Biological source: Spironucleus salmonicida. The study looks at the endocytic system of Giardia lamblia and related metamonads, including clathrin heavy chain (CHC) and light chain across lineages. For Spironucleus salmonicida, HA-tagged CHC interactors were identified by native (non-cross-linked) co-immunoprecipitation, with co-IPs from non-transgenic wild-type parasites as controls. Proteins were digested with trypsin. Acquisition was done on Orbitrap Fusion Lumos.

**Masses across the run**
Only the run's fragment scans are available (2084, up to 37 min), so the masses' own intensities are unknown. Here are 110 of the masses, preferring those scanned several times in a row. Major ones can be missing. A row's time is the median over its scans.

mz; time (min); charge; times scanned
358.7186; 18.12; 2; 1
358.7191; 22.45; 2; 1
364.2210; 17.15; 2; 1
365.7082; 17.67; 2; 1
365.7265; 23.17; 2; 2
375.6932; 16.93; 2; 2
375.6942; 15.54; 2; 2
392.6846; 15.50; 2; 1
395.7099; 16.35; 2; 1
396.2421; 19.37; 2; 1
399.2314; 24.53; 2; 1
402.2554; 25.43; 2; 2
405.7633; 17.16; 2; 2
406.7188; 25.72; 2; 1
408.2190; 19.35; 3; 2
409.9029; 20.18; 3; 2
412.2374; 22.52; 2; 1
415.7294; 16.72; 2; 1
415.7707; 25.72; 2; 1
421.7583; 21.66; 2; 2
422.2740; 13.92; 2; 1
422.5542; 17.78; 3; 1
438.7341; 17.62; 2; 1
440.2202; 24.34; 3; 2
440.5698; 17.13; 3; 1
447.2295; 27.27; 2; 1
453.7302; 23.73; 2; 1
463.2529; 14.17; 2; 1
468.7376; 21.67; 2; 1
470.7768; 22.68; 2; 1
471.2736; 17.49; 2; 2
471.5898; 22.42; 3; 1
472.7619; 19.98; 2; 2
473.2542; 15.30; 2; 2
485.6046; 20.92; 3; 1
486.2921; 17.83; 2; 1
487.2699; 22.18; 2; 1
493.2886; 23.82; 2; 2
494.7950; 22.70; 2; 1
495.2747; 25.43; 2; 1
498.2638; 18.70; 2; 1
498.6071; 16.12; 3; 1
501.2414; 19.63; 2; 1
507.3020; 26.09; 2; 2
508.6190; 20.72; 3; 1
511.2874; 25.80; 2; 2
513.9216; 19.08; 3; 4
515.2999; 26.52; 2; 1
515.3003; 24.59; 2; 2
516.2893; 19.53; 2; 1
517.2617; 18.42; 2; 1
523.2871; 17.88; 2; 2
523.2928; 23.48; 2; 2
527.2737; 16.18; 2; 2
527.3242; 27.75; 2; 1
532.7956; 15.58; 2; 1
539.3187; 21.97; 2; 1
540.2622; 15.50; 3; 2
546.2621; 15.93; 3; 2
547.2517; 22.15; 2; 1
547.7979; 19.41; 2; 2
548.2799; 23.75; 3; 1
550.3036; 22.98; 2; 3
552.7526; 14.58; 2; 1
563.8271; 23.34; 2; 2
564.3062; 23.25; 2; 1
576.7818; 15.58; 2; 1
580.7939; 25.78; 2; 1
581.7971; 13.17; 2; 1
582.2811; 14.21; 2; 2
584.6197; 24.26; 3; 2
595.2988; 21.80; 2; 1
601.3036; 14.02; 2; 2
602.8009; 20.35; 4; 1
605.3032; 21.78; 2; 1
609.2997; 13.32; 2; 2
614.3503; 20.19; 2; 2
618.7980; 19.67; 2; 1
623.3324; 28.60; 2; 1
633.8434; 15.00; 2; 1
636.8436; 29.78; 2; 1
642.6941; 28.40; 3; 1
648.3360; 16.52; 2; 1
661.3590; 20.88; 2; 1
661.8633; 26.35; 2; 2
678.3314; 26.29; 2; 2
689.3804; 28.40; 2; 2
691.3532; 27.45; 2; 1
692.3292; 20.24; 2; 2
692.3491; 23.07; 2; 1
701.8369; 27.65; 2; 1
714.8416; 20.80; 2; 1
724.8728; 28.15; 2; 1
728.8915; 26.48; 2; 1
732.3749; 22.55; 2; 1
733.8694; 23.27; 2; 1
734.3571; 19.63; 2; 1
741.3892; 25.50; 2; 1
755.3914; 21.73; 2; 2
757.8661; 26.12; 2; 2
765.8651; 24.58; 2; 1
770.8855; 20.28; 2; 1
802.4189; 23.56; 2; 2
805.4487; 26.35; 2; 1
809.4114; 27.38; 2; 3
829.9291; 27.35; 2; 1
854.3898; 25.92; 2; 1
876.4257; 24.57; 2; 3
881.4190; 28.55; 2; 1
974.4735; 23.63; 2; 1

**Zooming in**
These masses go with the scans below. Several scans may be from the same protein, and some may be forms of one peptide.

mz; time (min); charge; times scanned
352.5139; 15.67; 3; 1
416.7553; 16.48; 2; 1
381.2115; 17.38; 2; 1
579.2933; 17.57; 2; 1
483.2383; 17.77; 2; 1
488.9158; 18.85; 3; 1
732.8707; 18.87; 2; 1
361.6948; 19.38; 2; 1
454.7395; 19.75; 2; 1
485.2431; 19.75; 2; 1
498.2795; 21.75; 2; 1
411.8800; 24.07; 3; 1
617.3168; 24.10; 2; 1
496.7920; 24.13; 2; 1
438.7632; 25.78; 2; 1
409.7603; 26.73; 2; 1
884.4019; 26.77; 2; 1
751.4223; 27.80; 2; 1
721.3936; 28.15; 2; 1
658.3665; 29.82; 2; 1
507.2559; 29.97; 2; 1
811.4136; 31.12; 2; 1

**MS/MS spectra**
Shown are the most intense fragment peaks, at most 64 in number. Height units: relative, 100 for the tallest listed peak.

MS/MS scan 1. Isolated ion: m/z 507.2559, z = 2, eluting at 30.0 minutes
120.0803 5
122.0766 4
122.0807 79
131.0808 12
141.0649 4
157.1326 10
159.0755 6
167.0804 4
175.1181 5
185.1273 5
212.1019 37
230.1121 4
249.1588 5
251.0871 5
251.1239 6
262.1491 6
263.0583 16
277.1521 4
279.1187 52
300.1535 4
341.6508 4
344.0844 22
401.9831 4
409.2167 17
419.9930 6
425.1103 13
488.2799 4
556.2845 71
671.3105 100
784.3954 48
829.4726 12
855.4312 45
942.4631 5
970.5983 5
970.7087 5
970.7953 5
Labelled peaks:
175.12 → y1 +R
262.15 → y2 +S
409.22 → y3 +F
556.28 → y4 +F
671.31 → y5 +D
784.40 → y6 +L
855.43 → y7 +A
942.46 → y8 +S
159.08 → b2 +AS
230.11 → b3 +A
141.06 → b2-H2O
212.10 → b3-H2O
131.08 → a2
157.13 → int(AL-CO)
185.13 → int(AL)
300.15 → int(ALD)
120.08 → imm(F)
Match: ASALDFFSR
Confidence in the match: 0.99
Alternative assignments: none
From: Serine/threonine protein phosphatase 5 (SS50377_10002, V6M814)

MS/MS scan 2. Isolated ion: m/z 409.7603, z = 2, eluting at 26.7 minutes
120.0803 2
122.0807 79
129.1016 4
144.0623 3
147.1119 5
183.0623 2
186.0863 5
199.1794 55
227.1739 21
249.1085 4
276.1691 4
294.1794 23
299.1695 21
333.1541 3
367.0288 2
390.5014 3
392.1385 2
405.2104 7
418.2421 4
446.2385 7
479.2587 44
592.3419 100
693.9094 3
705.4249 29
Labelled peaks:
147.11 → y1 +K
294.18 → y2 +F
479.26 → y4 +GQ
592.34 → y5 +I
705.42 → y6 +L
227.17 → b2 +LL
129.10 → y1-H2O
276.17 → y2-H2O
405.21 → y3-NH3
199.18 → a2
186.09 → int(GQ)
299.17 → int(IGQ)
333.15 → int(GQF)
446.24 → int(IGQF)
120.08 → imm(F)
Match: LLIGQFK
Confidence in the match: 0.90
Alternative assignments: none
From: Uncharacterized protein (SS50377_11702, V6LWP9)

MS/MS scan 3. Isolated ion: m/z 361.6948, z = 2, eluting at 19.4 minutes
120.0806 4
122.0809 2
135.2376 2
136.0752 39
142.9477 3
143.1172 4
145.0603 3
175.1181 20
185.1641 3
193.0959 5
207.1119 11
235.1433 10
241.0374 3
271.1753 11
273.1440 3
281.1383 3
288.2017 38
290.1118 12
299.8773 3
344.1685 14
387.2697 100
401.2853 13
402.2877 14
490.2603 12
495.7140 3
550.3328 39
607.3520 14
Labelled peaks: -
Match: no confident match

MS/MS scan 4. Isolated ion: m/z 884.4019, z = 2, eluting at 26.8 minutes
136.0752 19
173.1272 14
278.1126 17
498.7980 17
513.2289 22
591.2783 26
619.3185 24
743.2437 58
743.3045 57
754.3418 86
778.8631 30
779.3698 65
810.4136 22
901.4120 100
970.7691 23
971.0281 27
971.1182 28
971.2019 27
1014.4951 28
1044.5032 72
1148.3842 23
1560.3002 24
Labelled peaks:
591.28 → y5
754.34 → y6 +Y
901.41 → y7 +F
1014.50 → y8 +L
173.13 → a2
136.08 → imm(Y)
Match: SLYNM(+15.99)ELFYNNTSR
Confidence in the match: 0.90
Alternative assignments: none
From: Uncharacterized protein (SS50377_11702, V6LWP9)

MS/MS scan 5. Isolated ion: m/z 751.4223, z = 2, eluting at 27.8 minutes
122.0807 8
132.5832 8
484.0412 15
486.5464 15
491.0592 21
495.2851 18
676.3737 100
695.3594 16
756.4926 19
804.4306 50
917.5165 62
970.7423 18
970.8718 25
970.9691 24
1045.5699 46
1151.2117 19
Labelled peaks:
676.37 → y5
804.43 → y6 +Q
917.52 → y7 +L
1045.57 → y8 +Q
Match: LTELQLQPYIQR
Confidence in the match: 0.90
Alternative assignments: none
From: Uncharacterized protein (SS50377_11205, V6M5F4)

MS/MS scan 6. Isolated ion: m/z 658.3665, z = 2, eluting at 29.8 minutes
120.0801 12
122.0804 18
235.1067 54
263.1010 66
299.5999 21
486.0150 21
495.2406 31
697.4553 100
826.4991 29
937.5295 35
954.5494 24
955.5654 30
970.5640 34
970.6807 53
Labelled peaks:
697.46 → y6
826.50 → y7 +E
954.55 → y8 +Q
263.10 → b2 +DF
937.53 → y8-NH3
235.11 → a2
120.08 → imm(F)
Match: DFVQEPNILLK
Confidence in the match: 0.90
Alternative assignments: none
From: Serine/threonine protein phosphatase 5 (SS50377_10002, V6M814)

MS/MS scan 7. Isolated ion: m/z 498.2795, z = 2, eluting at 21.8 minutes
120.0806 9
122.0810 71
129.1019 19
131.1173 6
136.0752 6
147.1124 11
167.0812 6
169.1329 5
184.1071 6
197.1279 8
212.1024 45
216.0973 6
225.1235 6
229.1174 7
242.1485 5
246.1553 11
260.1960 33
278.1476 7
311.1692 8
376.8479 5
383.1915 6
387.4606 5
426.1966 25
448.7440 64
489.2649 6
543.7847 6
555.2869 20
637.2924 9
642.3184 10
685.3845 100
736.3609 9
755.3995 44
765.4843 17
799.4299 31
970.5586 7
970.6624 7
Labelled peaks:
147.11 → y1 +K
260.20 → y2 +L
489.26 → y4 +ND
685.38 → y6 +PV
799.43 → y7 +N
448.74 → y8++ +P
197.13 → b2 +VP
311.17 → b3 +N
736.36 → b7
129.10 → y1-H2O
169.13 → a2
184.11 → int(PN-CO)
212.10 → int(PN)
229.12 → int(DL)
426.20 → int(PVND)
637.29 → int(PNPVND)
Match: VPNPVNDLK
Confidence in the match: 0.99
Alternative assignments: none
From: Xaa-Pro dipeptidase (SS50377_16255, V6LHC9)

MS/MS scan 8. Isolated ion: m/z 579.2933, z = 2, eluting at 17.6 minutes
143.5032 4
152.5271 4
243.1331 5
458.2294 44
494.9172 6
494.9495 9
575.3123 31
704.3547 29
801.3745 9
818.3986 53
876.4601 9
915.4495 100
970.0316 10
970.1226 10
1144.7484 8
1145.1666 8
Labelled peaks:
575.31 → y5
704.35 → y6 +E
818.40 → y7 +N
915.45 → y8 +P
458.23 → y8++
243.13 → b2 +IE
801.37 → y7-NH3
Match: IEPNESIEAR
Confidence in the match: 0.90
Alternative assignments: none
From: Xaa-Pro dipeptidase (SS50377_16255, V6LHC9)

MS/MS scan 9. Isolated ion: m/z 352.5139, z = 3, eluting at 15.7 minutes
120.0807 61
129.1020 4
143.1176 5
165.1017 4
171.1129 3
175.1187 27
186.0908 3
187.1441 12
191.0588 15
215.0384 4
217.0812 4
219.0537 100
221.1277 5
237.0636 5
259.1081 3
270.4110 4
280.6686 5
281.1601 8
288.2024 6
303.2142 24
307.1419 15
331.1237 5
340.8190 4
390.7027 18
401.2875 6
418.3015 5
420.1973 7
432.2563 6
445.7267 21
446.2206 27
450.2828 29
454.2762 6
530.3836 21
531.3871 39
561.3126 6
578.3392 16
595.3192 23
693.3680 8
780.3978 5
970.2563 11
Labelled peaks:
175.12 → y1 +R
303.21 → y2 +K
450.28 → y3 +F
578.34 → y4 +Q
693.37 → y5 +D
780.40 → y6 +S
390.70 → y6++
561.31 → y4-NH3
281.16 → y4-NH3++
445.73 → y7-H2O++
446.22 → y7-NH3++
259.11 → b2-NH3
331.12 → int(QSD)
120.08 → imm(F)
Match: FQSDQFKR
Confidence in the match: 0.99
Alternative assignments: none
From: Ribosomal protein L32 (SS50377_18934, V6LBG8)

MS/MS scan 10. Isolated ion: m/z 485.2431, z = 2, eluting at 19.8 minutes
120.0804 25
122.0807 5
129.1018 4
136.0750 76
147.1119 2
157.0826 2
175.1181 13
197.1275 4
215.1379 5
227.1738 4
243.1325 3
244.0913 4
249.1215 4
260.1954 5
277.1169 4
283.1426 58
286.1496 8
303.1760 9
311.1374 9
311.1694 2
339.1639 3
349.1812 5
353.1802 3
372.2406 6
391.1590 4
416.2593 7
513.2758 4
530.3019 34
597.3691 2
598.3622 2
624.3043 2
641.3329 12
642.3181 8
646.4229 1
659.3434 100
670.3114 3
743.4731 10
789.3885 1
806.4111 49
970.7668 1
Labelled peaks:
175.12 → y1 +R
303.18 → y2 +Q
416.26 → y3 +I
530.30 → y4 +N
659.34 → y5 +E
806.41 → y6 +F
311.14 → b2 +YF
286.15 → y2-NH3
513.28 → y4-NH3
641.33 → y5-H2O
642.32 → y5-NH3
789.39 → y6-NH3
283.14 → a2
244.09 → int(EN)
249.12 → int(FE-CO)
277.12 → int(FE)
391.16 → int(FEN)
120.08 → imm(F)
136.08 → imm(Y)
Match: YFENIQR
Confidence in the match: 0.99
Alternative assignments: none
From: Serine/threonine protein phosphatase 5 (SS50377_10002, V6M814)

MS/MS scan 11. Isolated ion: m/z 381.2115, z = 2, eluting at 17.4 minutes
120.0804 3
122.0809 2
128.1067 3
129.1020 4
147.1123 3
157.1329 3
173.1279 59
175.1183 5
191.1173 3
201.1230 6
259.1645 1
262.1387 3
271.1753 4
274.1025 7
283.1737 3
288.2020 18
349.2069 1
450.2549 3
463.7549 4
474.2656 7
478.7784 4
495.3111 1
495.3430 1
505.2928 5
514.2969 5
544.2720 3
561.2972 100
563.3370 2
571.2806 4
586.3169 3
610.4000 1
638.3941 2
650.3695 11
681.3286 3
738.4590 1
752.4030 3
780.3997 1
Labelled peaks:
175.12 → y1 +R
288.20 → y2 +L
474.27 → y4 +GE
561.30 → y5 +S
201.12 → b2 +SI
271.18 → y2-NH3
544.27 → y5-NH3
173.13 → a2
274.10 → int(SGE)
Match: SISGELR
Confidence in the match: 0.90
Alternative assignments: none
From: Xaa-Pro dipeptidase (SS50377_16255, V6LHC9)

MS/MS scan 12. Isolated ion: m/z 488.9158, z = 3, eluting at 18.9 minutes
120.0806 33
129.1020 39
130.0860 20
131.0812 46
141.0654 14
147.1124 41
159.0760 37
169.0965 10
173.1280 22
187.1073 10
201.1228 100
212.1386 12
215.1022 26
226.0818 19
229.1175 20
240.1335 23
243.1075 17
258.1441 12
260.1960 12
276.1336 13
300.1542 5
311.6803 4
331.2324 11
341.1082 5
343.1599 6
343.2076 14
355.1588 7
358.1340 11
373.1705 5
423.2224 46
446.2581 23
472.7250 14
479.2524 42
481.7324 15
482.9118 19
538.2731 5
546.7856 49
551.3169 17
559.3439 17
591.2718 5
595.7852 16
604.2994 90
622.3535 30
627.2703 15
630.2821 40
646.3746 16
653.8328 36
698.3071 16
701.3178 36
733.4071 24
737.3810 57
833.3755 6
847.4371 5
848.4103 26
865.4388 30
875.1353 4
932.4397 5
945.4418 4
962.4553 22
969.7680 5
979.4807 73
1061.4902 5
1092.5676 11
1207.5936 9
Labelled peaks:
147.11 → y1 +K
423.22 → y3 +FE
551.32 → y4 +K
622.35 → y5 +A
311.68 → y5++
737.38 → y6 +D
865.44 → y7 +Q
979.48 → y8 +N
1092.57 → y9 +I
546.79 → y9++
1207.59 → y10 +D
604.30 → y10++
653.83 → y11++ +V
159.08 → b2 +GT
258.14 → b3 +V
373.17 → b4 +D
129.10 → y1-H2O
130.09 → y1-NH3
848.41 → y7-NH3
962.46 → y8-NH3
481.73 → y8-NH3++
538.27 → y9-NH3++
595.79 → y10-NH3++
141.07 → b2-H2O
240.13 → b3-H2O
355.16 → b4-H2O
131.08 → a2
482.91 → precursor-H2O+++
173.13 → int(TV-CO)
187.11 → int(VD-CO)
201.12 → int(TV)
215.10 → int(VD)
229.12 → int(DI)
243.11 → int(NQ)
343.16 → int(DIN)
358.13 → int(NQD)
120.08 → imm(F)
Match: GTVDINQDAKFEK
Confidence in the match: 0.99
Alternative assignments: none
From: Serine/threonine protein phosphatase 5 (SS50377_10002, V6M814)

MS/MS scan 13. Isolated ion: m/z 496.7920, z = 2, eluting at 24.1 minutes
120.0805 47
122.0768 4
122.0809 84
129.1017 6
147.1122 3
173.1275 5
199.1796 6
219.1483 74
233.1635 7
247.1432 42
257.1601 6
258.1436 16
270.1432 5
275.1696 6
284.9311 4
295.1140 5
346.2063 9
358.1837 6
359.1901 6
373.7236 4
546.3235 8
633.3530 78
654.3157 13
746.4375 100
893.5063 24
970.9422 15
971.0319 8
Labelled peaks:
147.11 → y1 +K
275.17 → y2 +Q
346.21 → y3 +A
546.32 → y5 +SL
633.35 → y6 +S
746.44 → y7 +I
373.72 → y7++
893.51 → y8 +F
247.14 → b2 +VF
129.10 → y1-H2O
257.16 → y2-H2O
258.14 → y2-NH3
219.15 → a2
359.19 → int(SSLA)
120.08 → imm(F)
Match: VFISSLAQK
Confidence in the match: 0.99
Alternative assignments: none
From: Ribosomal protein S19 (SS50377_15853, V6LKQ6)

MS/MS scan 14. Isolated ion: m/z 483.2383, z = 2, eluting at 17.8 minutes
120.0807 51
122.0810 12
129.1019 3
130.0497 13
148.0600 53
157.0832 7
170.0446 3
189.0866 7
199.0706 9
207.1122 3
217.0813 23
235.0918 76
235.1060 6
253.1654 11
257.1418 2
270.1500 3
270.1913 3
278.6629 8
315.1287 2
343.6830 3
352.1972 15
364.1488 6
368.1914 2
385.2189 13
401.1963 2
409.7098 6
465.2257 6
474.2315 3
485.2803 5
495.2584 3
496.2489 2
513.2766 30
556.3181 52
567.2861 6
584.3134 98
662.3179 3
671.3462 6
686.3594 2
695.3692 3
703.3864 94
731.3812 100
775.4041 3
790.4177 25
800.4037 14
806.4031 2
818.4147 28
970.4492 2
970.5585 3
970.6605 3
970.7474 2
Labelled peaks:
148.06 → y1 +E
235.09 → y2 +S
270.19 → b2 +LR
385.22 → b3 +D
513.28 → b4 +Q
257.14 → b4++
584.31 → b5 +A
731.38 → b6 +F
818.41 → b7 +S
409.71 → b7++
130.05 → y1-H2O
217.08 → y2-H2O
364.15 → y3-H2O
253.17 → b2-NH3
368.19 → b3-NH3
496.25 → b4-NH3
567.29 → b5-NH3
800.40 → b7-H2O
401.20 → b7-NH3++
485.28 → a4
556.32 → a5
703.39 → a6
790.42 → a7
474.23 → precursor-H2O++
207.11 → int(FS-CO)
235.11 → int(FS)
315.13 → int(DQA)
120.08 → imm(F)
Match: LRDQAFSE
Confidence in the match: 0.99
Alternative assignments: none
From: Xaa-Pro dipeptidase (SS50377_16255, V6LHC9)

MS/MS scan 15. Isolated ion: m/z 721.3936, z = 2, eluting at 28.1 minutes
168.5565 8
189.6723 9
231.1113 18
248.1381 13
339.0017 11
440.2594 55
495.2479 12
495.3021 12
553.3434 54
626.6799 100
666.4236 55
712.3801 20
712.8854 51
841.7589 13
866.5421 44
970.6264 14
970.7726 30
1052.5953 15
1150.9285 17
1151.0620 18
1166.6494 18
Labelled peaks:
440.26 → y4
553.34 → y5 +L
666.42 → y6 +I
866.54 → y8 +SI
1052.60 → y10 +GE
1166.65 → y11 +N
248.14 → a2
712.38 → precursor-H2O++
Match: QFNGESIILPAPR
Confidence in the match: 0.99
Alternative assignments: none
From: Serine/threonine protein phosphatase 5 (SS50377_10002, V6M814)

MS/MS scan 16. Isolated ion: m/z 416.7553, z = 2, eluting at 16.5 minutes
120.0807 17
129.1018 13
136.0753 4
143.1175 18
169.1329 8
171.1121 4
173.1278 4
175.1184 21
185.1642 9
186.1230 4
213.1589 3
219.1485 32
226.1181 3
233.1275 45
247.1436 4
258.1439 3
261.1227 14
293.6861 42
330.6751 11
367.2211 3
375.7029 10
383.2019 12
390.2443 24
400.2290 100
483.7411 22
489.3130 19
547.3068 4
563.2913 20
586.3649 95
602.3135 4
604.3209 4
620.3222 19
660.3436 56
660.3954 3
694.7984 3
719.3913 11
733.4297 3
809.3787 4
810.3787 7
Labelled peaks:
175.12 → y1 +R
390.24 → y3 +SK
489.31 → y4 +V
586.36 → y5 +P
293.69 → y5++
733.43 → y6 +F
367.22 → y6++
247.14 → b2 +VF
219.15 → a2
120.08 → imm(F)
Match: VFPVSKR
Confidence in the match: 0.98
Alternative assignments: none
From: Xaa-Pro dipeptidase (SS50377_16255, V6LHC9)

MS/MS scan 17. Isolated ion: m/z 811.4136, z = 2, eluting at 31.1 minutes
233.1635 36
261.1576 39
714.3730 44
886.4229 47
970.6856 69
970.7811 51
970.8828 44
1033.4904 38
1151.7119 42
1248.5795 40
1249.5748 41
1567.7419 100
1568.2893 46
Labelled peaks:
714.37 → y6
886.42 → y8 +GD
1033.49 → y9 +F
1248.58 → y11 +TN
261.16 → b2 +FI
233.16 → a2
1249.57 → y11 iso1
Match: FIITNFGDAPELER
Confidence in the match: 0.90
Alternative assignments: none
From: Uncharacterized protein (SS50377_11205, V6M5F4)

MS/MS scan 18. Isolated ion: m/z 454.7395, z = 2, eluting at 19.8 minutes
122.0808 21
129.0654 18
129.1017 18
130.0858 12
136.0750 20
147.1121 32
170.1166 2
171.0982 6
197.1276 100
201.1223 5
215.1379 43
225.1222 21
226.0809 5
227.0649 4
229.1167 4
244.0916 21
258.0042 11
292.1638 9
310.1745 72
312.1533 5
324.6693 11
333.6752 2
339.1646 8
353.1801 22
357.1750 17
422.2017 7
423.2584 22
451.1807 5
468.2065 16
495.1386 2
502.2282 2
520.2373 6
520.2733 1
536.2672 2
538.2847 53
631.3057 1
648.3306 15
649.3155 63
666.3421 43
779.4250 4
Labelled peaks:
147.11 → y1 +K
310.17 → y2 +Y
423.26 → y3 +I
538.28 → y4 +D
666.34 → y5 +Q
333.68 → y5++
779.43 → y6 +I
129.10 → y1-H2O
130.09 → y1-NH3
292.16 → y2-H2O
520.27 → y4-H2O
648.33 → y5-H2O
649.32 → y5-NH3
324.67 → y5-H2O++
225.12 → b2-H2O
353.18 → b3-H2O
468.21 → b4-H2O
215.14 → a2
201.12 → int(DI-CO)
229.12 → int(DI)
244.09 → int(QD)
357.18 → int(IQD)
520.24 → int(QDIY)
136.08 → imm(Y)
Match: EIQDIYK
Confidence in the match: 0.95
Alternative assignments: none
From: Xaa-Pro dipeptidase (SS50377_16255, V6LHC9)

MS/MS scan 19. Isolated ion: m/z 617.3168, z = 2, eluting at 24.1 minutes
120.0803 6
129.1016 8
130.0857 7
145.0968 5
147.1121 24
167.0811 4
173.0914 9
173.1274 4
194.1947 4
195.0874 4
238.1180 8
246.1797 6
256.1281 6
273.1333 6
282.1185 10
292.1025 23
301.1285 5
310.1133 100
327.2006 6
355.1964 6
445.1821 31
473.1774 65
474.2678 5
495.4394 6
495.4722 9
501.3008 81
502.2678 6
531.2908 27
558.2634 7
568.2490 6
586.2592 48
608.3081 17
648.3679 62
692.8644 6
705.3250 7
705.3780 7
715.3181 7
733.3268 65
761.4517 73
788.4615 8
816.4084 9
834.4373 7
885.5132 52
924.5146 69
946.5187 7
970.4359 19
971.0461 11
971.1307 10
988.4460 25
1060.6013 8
Labelled peaks:
147.11 → y1 +K
246.18 → y2 +V
501.30 → y5 +PSA
648.37 → y6 +F
761.45 → y7 +I
924.51 → y8 +Y
531.29 → y9++ +H
310.11 → b3 +DGH
473.18 → b4 +Y
586.26 → b5 +I
733.33 → b6 +F
988.45 → b9 +PSA
129.10 → y1-H2O
130.09 → y1-NH3
292.10 → b3-H2O
568.25 → b5-H2O
715.32 → b6-H2O
970.44 → b9-H2O
282.12 → a3
445.18 → a4
558.26 → a5
608.31 → precursor-H2O++
195.09 → int(GH)
238.12 → int(PSA-H2O)
256.13 → int(PSA)
273.13 → int(HY-CO)
301.13 → int(HY)
355.20 → int(PSAV)
120.08 → imm(F)
Match: DGHYIFPSAVK
Confidence in the match: 0.99
Alternative assignments: none
From: Xaa-Pro dipeptidase (SS50377_16255, V6LHC9)

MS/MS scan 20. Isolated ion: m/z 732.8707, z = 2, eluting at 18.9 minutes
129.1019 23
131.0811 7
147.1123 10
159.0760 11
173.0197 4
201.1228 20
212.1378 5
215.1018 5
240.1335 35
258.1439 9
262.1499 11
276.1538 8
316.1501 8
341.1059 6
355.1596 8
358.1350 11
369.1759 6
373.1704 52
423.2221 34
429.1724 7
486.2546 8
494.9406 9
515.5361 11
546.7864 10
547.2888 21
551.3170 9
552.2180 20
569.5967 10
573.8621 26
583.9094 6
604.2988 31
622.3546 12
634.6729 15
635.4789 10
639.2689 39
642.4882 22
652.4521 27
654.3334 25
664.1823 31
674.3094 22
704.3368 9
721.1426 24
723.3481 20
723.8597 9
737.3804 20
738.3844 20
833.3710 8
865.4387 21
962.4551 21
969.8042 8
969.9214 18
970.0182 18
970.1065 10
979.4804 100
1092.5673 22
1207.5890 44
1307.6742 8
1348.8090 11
Same neutral mass as scan 12, at another charge and at about the same time. Shared peaks include that scan's y5, y6, y7, y8, y9, y9++, y10 and y10++.
Labelled peaks:
147.11 → y1 +K
276.15 → y2 +E
423.22 → y3 +F
551.32 → y4 +K
622.35 → y5 +A
737.38 → y6 +D
865.44 → y7 +Q
979.48 → y8 +N
1092.57 → y9 +I
546.79 → y9++
1207.59 → y10 +D
604.30 → y10++
159.08 → b2 +GT
258.14 → b3 +V
373.17 → b4 +D
486.25 → b5 +I
129.10 → y1-H2O
962.46 → y8-NH3
240.13 → b3-H2O
355.16 → b4-H2O
131.08 → a2
723.86 → precursor-H2O++
201.12 → int(TV)
215.10 → int(VD)
316.15 → int(TVD)
358.14 → int(NQD)
429.17 → int(NQDA)
Match: GTVDINQDAKFEK
Confidence in the match: 0.99
Alternative assignments: none
From: Serine/threonine protein phosphatase 5 (SS50377_10002, V6M814)

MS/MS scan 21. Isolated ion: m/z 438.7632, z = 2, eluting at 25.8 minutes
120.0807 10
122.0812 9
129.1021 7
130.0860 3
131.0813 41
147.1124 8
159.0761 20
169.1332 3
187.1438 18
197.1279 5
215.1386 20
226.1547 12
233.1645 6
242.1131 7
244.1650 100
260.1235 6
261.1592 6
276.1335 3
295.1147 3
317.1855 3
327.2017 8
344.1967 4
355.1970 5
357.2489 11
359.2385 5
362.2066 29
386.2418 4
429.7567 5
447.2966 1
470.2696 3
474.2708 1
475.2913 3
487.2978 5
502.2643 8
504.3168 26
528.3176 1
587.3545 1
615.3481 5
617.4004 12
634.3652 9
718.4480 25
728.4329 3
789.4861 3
Labelled peaks:
147.11 → y1 +K
244.17 → y2 +P
357.25 → y3 +I
504.32 → y4 +F
617.40 → y5 +L
718.45 → y6 +T
789.49 → y7 +A
159.08 → b2 +SA
260.12 → b3 +T
129.10 → y1-H2O
130.09 → y1-NH3
226.15 → y2-H2O
386.24 → y7-H2O++
242.11 → b3-H2O
355.20 → b4-H2O
502.26 → b5-H2O
615.35 → b6-H2O
131.08 → a2
429.76 → precursor-H2O++
187.14 → int(TL-CO)
197.13 → int(TL-H2O)
215.14 → int(TL)
233.16 → int(LF-CO)
261.16 → int(LF)
344.20 → int(TLF-H2O)
362.21 → int(TLF)
475.29 → int(TLFI)
120.08 → imm(F)
Match: SATLFIPK
Confidence in the match: 0.99
Alternative assignments: none
From: Xaa-Pro dipeptidase (SS50377_16255, V6LHC9)

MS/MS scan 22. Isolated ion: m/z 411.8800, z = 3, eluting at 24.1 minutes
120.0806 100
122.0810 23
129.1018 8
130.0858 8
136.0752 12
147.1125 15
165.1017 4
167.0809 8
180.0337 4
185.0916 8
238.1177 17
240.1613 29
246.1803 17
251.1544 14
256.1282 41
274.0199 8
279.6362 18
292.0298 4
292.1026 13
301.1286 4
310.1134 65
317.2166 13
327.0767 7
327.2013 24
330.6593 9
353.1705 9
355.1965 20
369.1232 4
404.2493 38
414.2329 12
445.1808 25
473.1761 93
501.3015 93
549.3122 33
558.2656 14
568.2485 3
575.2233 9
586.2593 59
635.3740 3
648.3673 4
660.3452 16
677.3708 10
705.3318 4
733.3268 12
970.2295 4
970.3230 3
Same neutral mass as scan 19, at another charge and at about the same time. Shared peaks include scan 19's b3, b4, b5, b6, y1, y2, y5 and y6.
Labelled peaks:
147.11 → y1 +K
246.18 → y2 +V
317.22 → y3 +A
404.25 → y4 +S
501.30 → y5 +P
251.15 → y5++
648.37 → y6 +F
310.11 → b3 +DGH
473.18 → b4 +Y
586.26 → b5 +I
733.33 → b6 +F
129.10 → y1-H2O
130.09 → y1-NH3
292.10 → b3-H2O
568.25 → b5-H2O
445.18 → a4
558.27 → a5
705.33 → a6
167.08 → int(PS-H2O)
185.09 → int(PS)
238.12 → int(PSA-H2O)
256.13 → int(PSA)
301.13 → int(HY)
355.20 → int(PSAV)
120.08 → imm(F)
136.08 → imm(Y)
Match: DGHYIFPSAVK
Confidence in the match: 0.99
Alternative assignments: none
From: Xaa-Pro dipeptidase (SS50377_16255, V6LHC9)

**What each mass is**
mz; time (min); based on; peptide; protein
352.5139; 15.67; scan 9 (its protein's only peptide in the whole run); FQSDQFKR; Ribosomal protein L32 (V6LBG8) (rests on one peptide)
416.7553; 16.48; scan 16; VFPVSKR; Xaa-Pro dipeptidase (V6LHC9)
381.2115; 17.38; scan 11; SISGELR; Xaa-Pro dipeptidase (V6LHC9)
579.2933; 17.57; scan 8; IEPNESIEAR; Xaa-Pro dipeptidase (V6LHC9)
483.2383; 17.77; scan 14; LRDQAFSE; Xaa-Pro dipeptidase (V6LHC9)
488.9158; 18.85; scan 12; GTVDINQDAKFEK; Serine/threonine protein phosphatase 5 (V6M814)
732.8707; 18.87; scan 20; GTVDINQDAKFEK; Serine/threonine protein phosphatase 5 (V6M814)
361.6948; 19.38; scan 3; not assigned; -
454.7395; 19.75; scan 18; EIQDIYK; Xaa-Pro dipeptidase (V6LHC9)
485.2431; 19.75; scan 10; YFENIQR; Serine/threonine protein phosphatase 5 (V6M814)
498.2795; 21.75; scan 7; VPNPVNDLK; Xaa-Pro dipeptidase (V6LHC9)
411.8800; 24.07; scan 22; DGHYIFPSAVK; Xaa-Pro dipeptidase (V6LHC9)
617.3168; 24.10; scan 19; DGHYIFPSAVK; Xaa-Pro dipeptidase (V6LHC9)
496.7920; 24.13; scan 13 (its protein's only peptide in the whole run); VFISSLAQK; Ribosomal protein S19 (V6LKQ6) (rests on one peptide)
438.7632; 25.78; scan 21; SATLFIPK; Xaa-Pro dipeptidase (V6LHC9)
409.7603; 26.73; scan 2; LLIGQFK; Uncharacterized protein (V6LWP9)
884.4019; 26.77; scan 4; SLYNM(+15.99)ELFYNNTSR; Uncharacterized protein (V6LWP9)
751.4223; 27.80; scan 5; LTELQLQPYIQR; Uncharacterized protein (V6M5F4)
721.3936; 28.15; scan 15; QFNGESIILPAPR; Serine/threonine protein phosphatase 5 (V6M814)
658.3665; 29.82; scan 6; DFVQEPNILLK; Serine/threonine protein phosphatase 5 (V6M814)
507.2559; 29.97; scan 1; ASALDFFSR; Serine/threonine protein phosphatase 5 (V6M814)
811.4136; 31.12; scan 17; FIITNFGDAPELER; Uncharacterized protein (V6M5F4)

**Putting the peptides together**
- Scans 1, 6, 10, 12, 15 and 20: 5 peptides of Serine/threonine protein phosphatase 5 (SS50377_10002, V6M814). These scans cover residues 41-66, 249-257, 260-270 and 283-289 of its 380 residues.
- Scans 2 and 4: 2 peptides of Uncharacterized protein (SS50377_11702, V6LWP9). These scans cover residues 115-121 and 156-169 of its 301 residues.
- Scans 5 and 17: 2 peptides of Uncharacterized protein (SS50377_11205, V6M5F4). These scans cover residues 124-135 and 400-413 of its 427 residues.
- Scans 7, 8, 11, 14, 16, 18, 19, 21 and 22: 8 peptides of Xaa-Pro dipeptidase (SS50377_16255, V6LHC9). These scans cover residues 64-71, 83-92, 129-144, 246-252 and 418-443 of its 443 residues.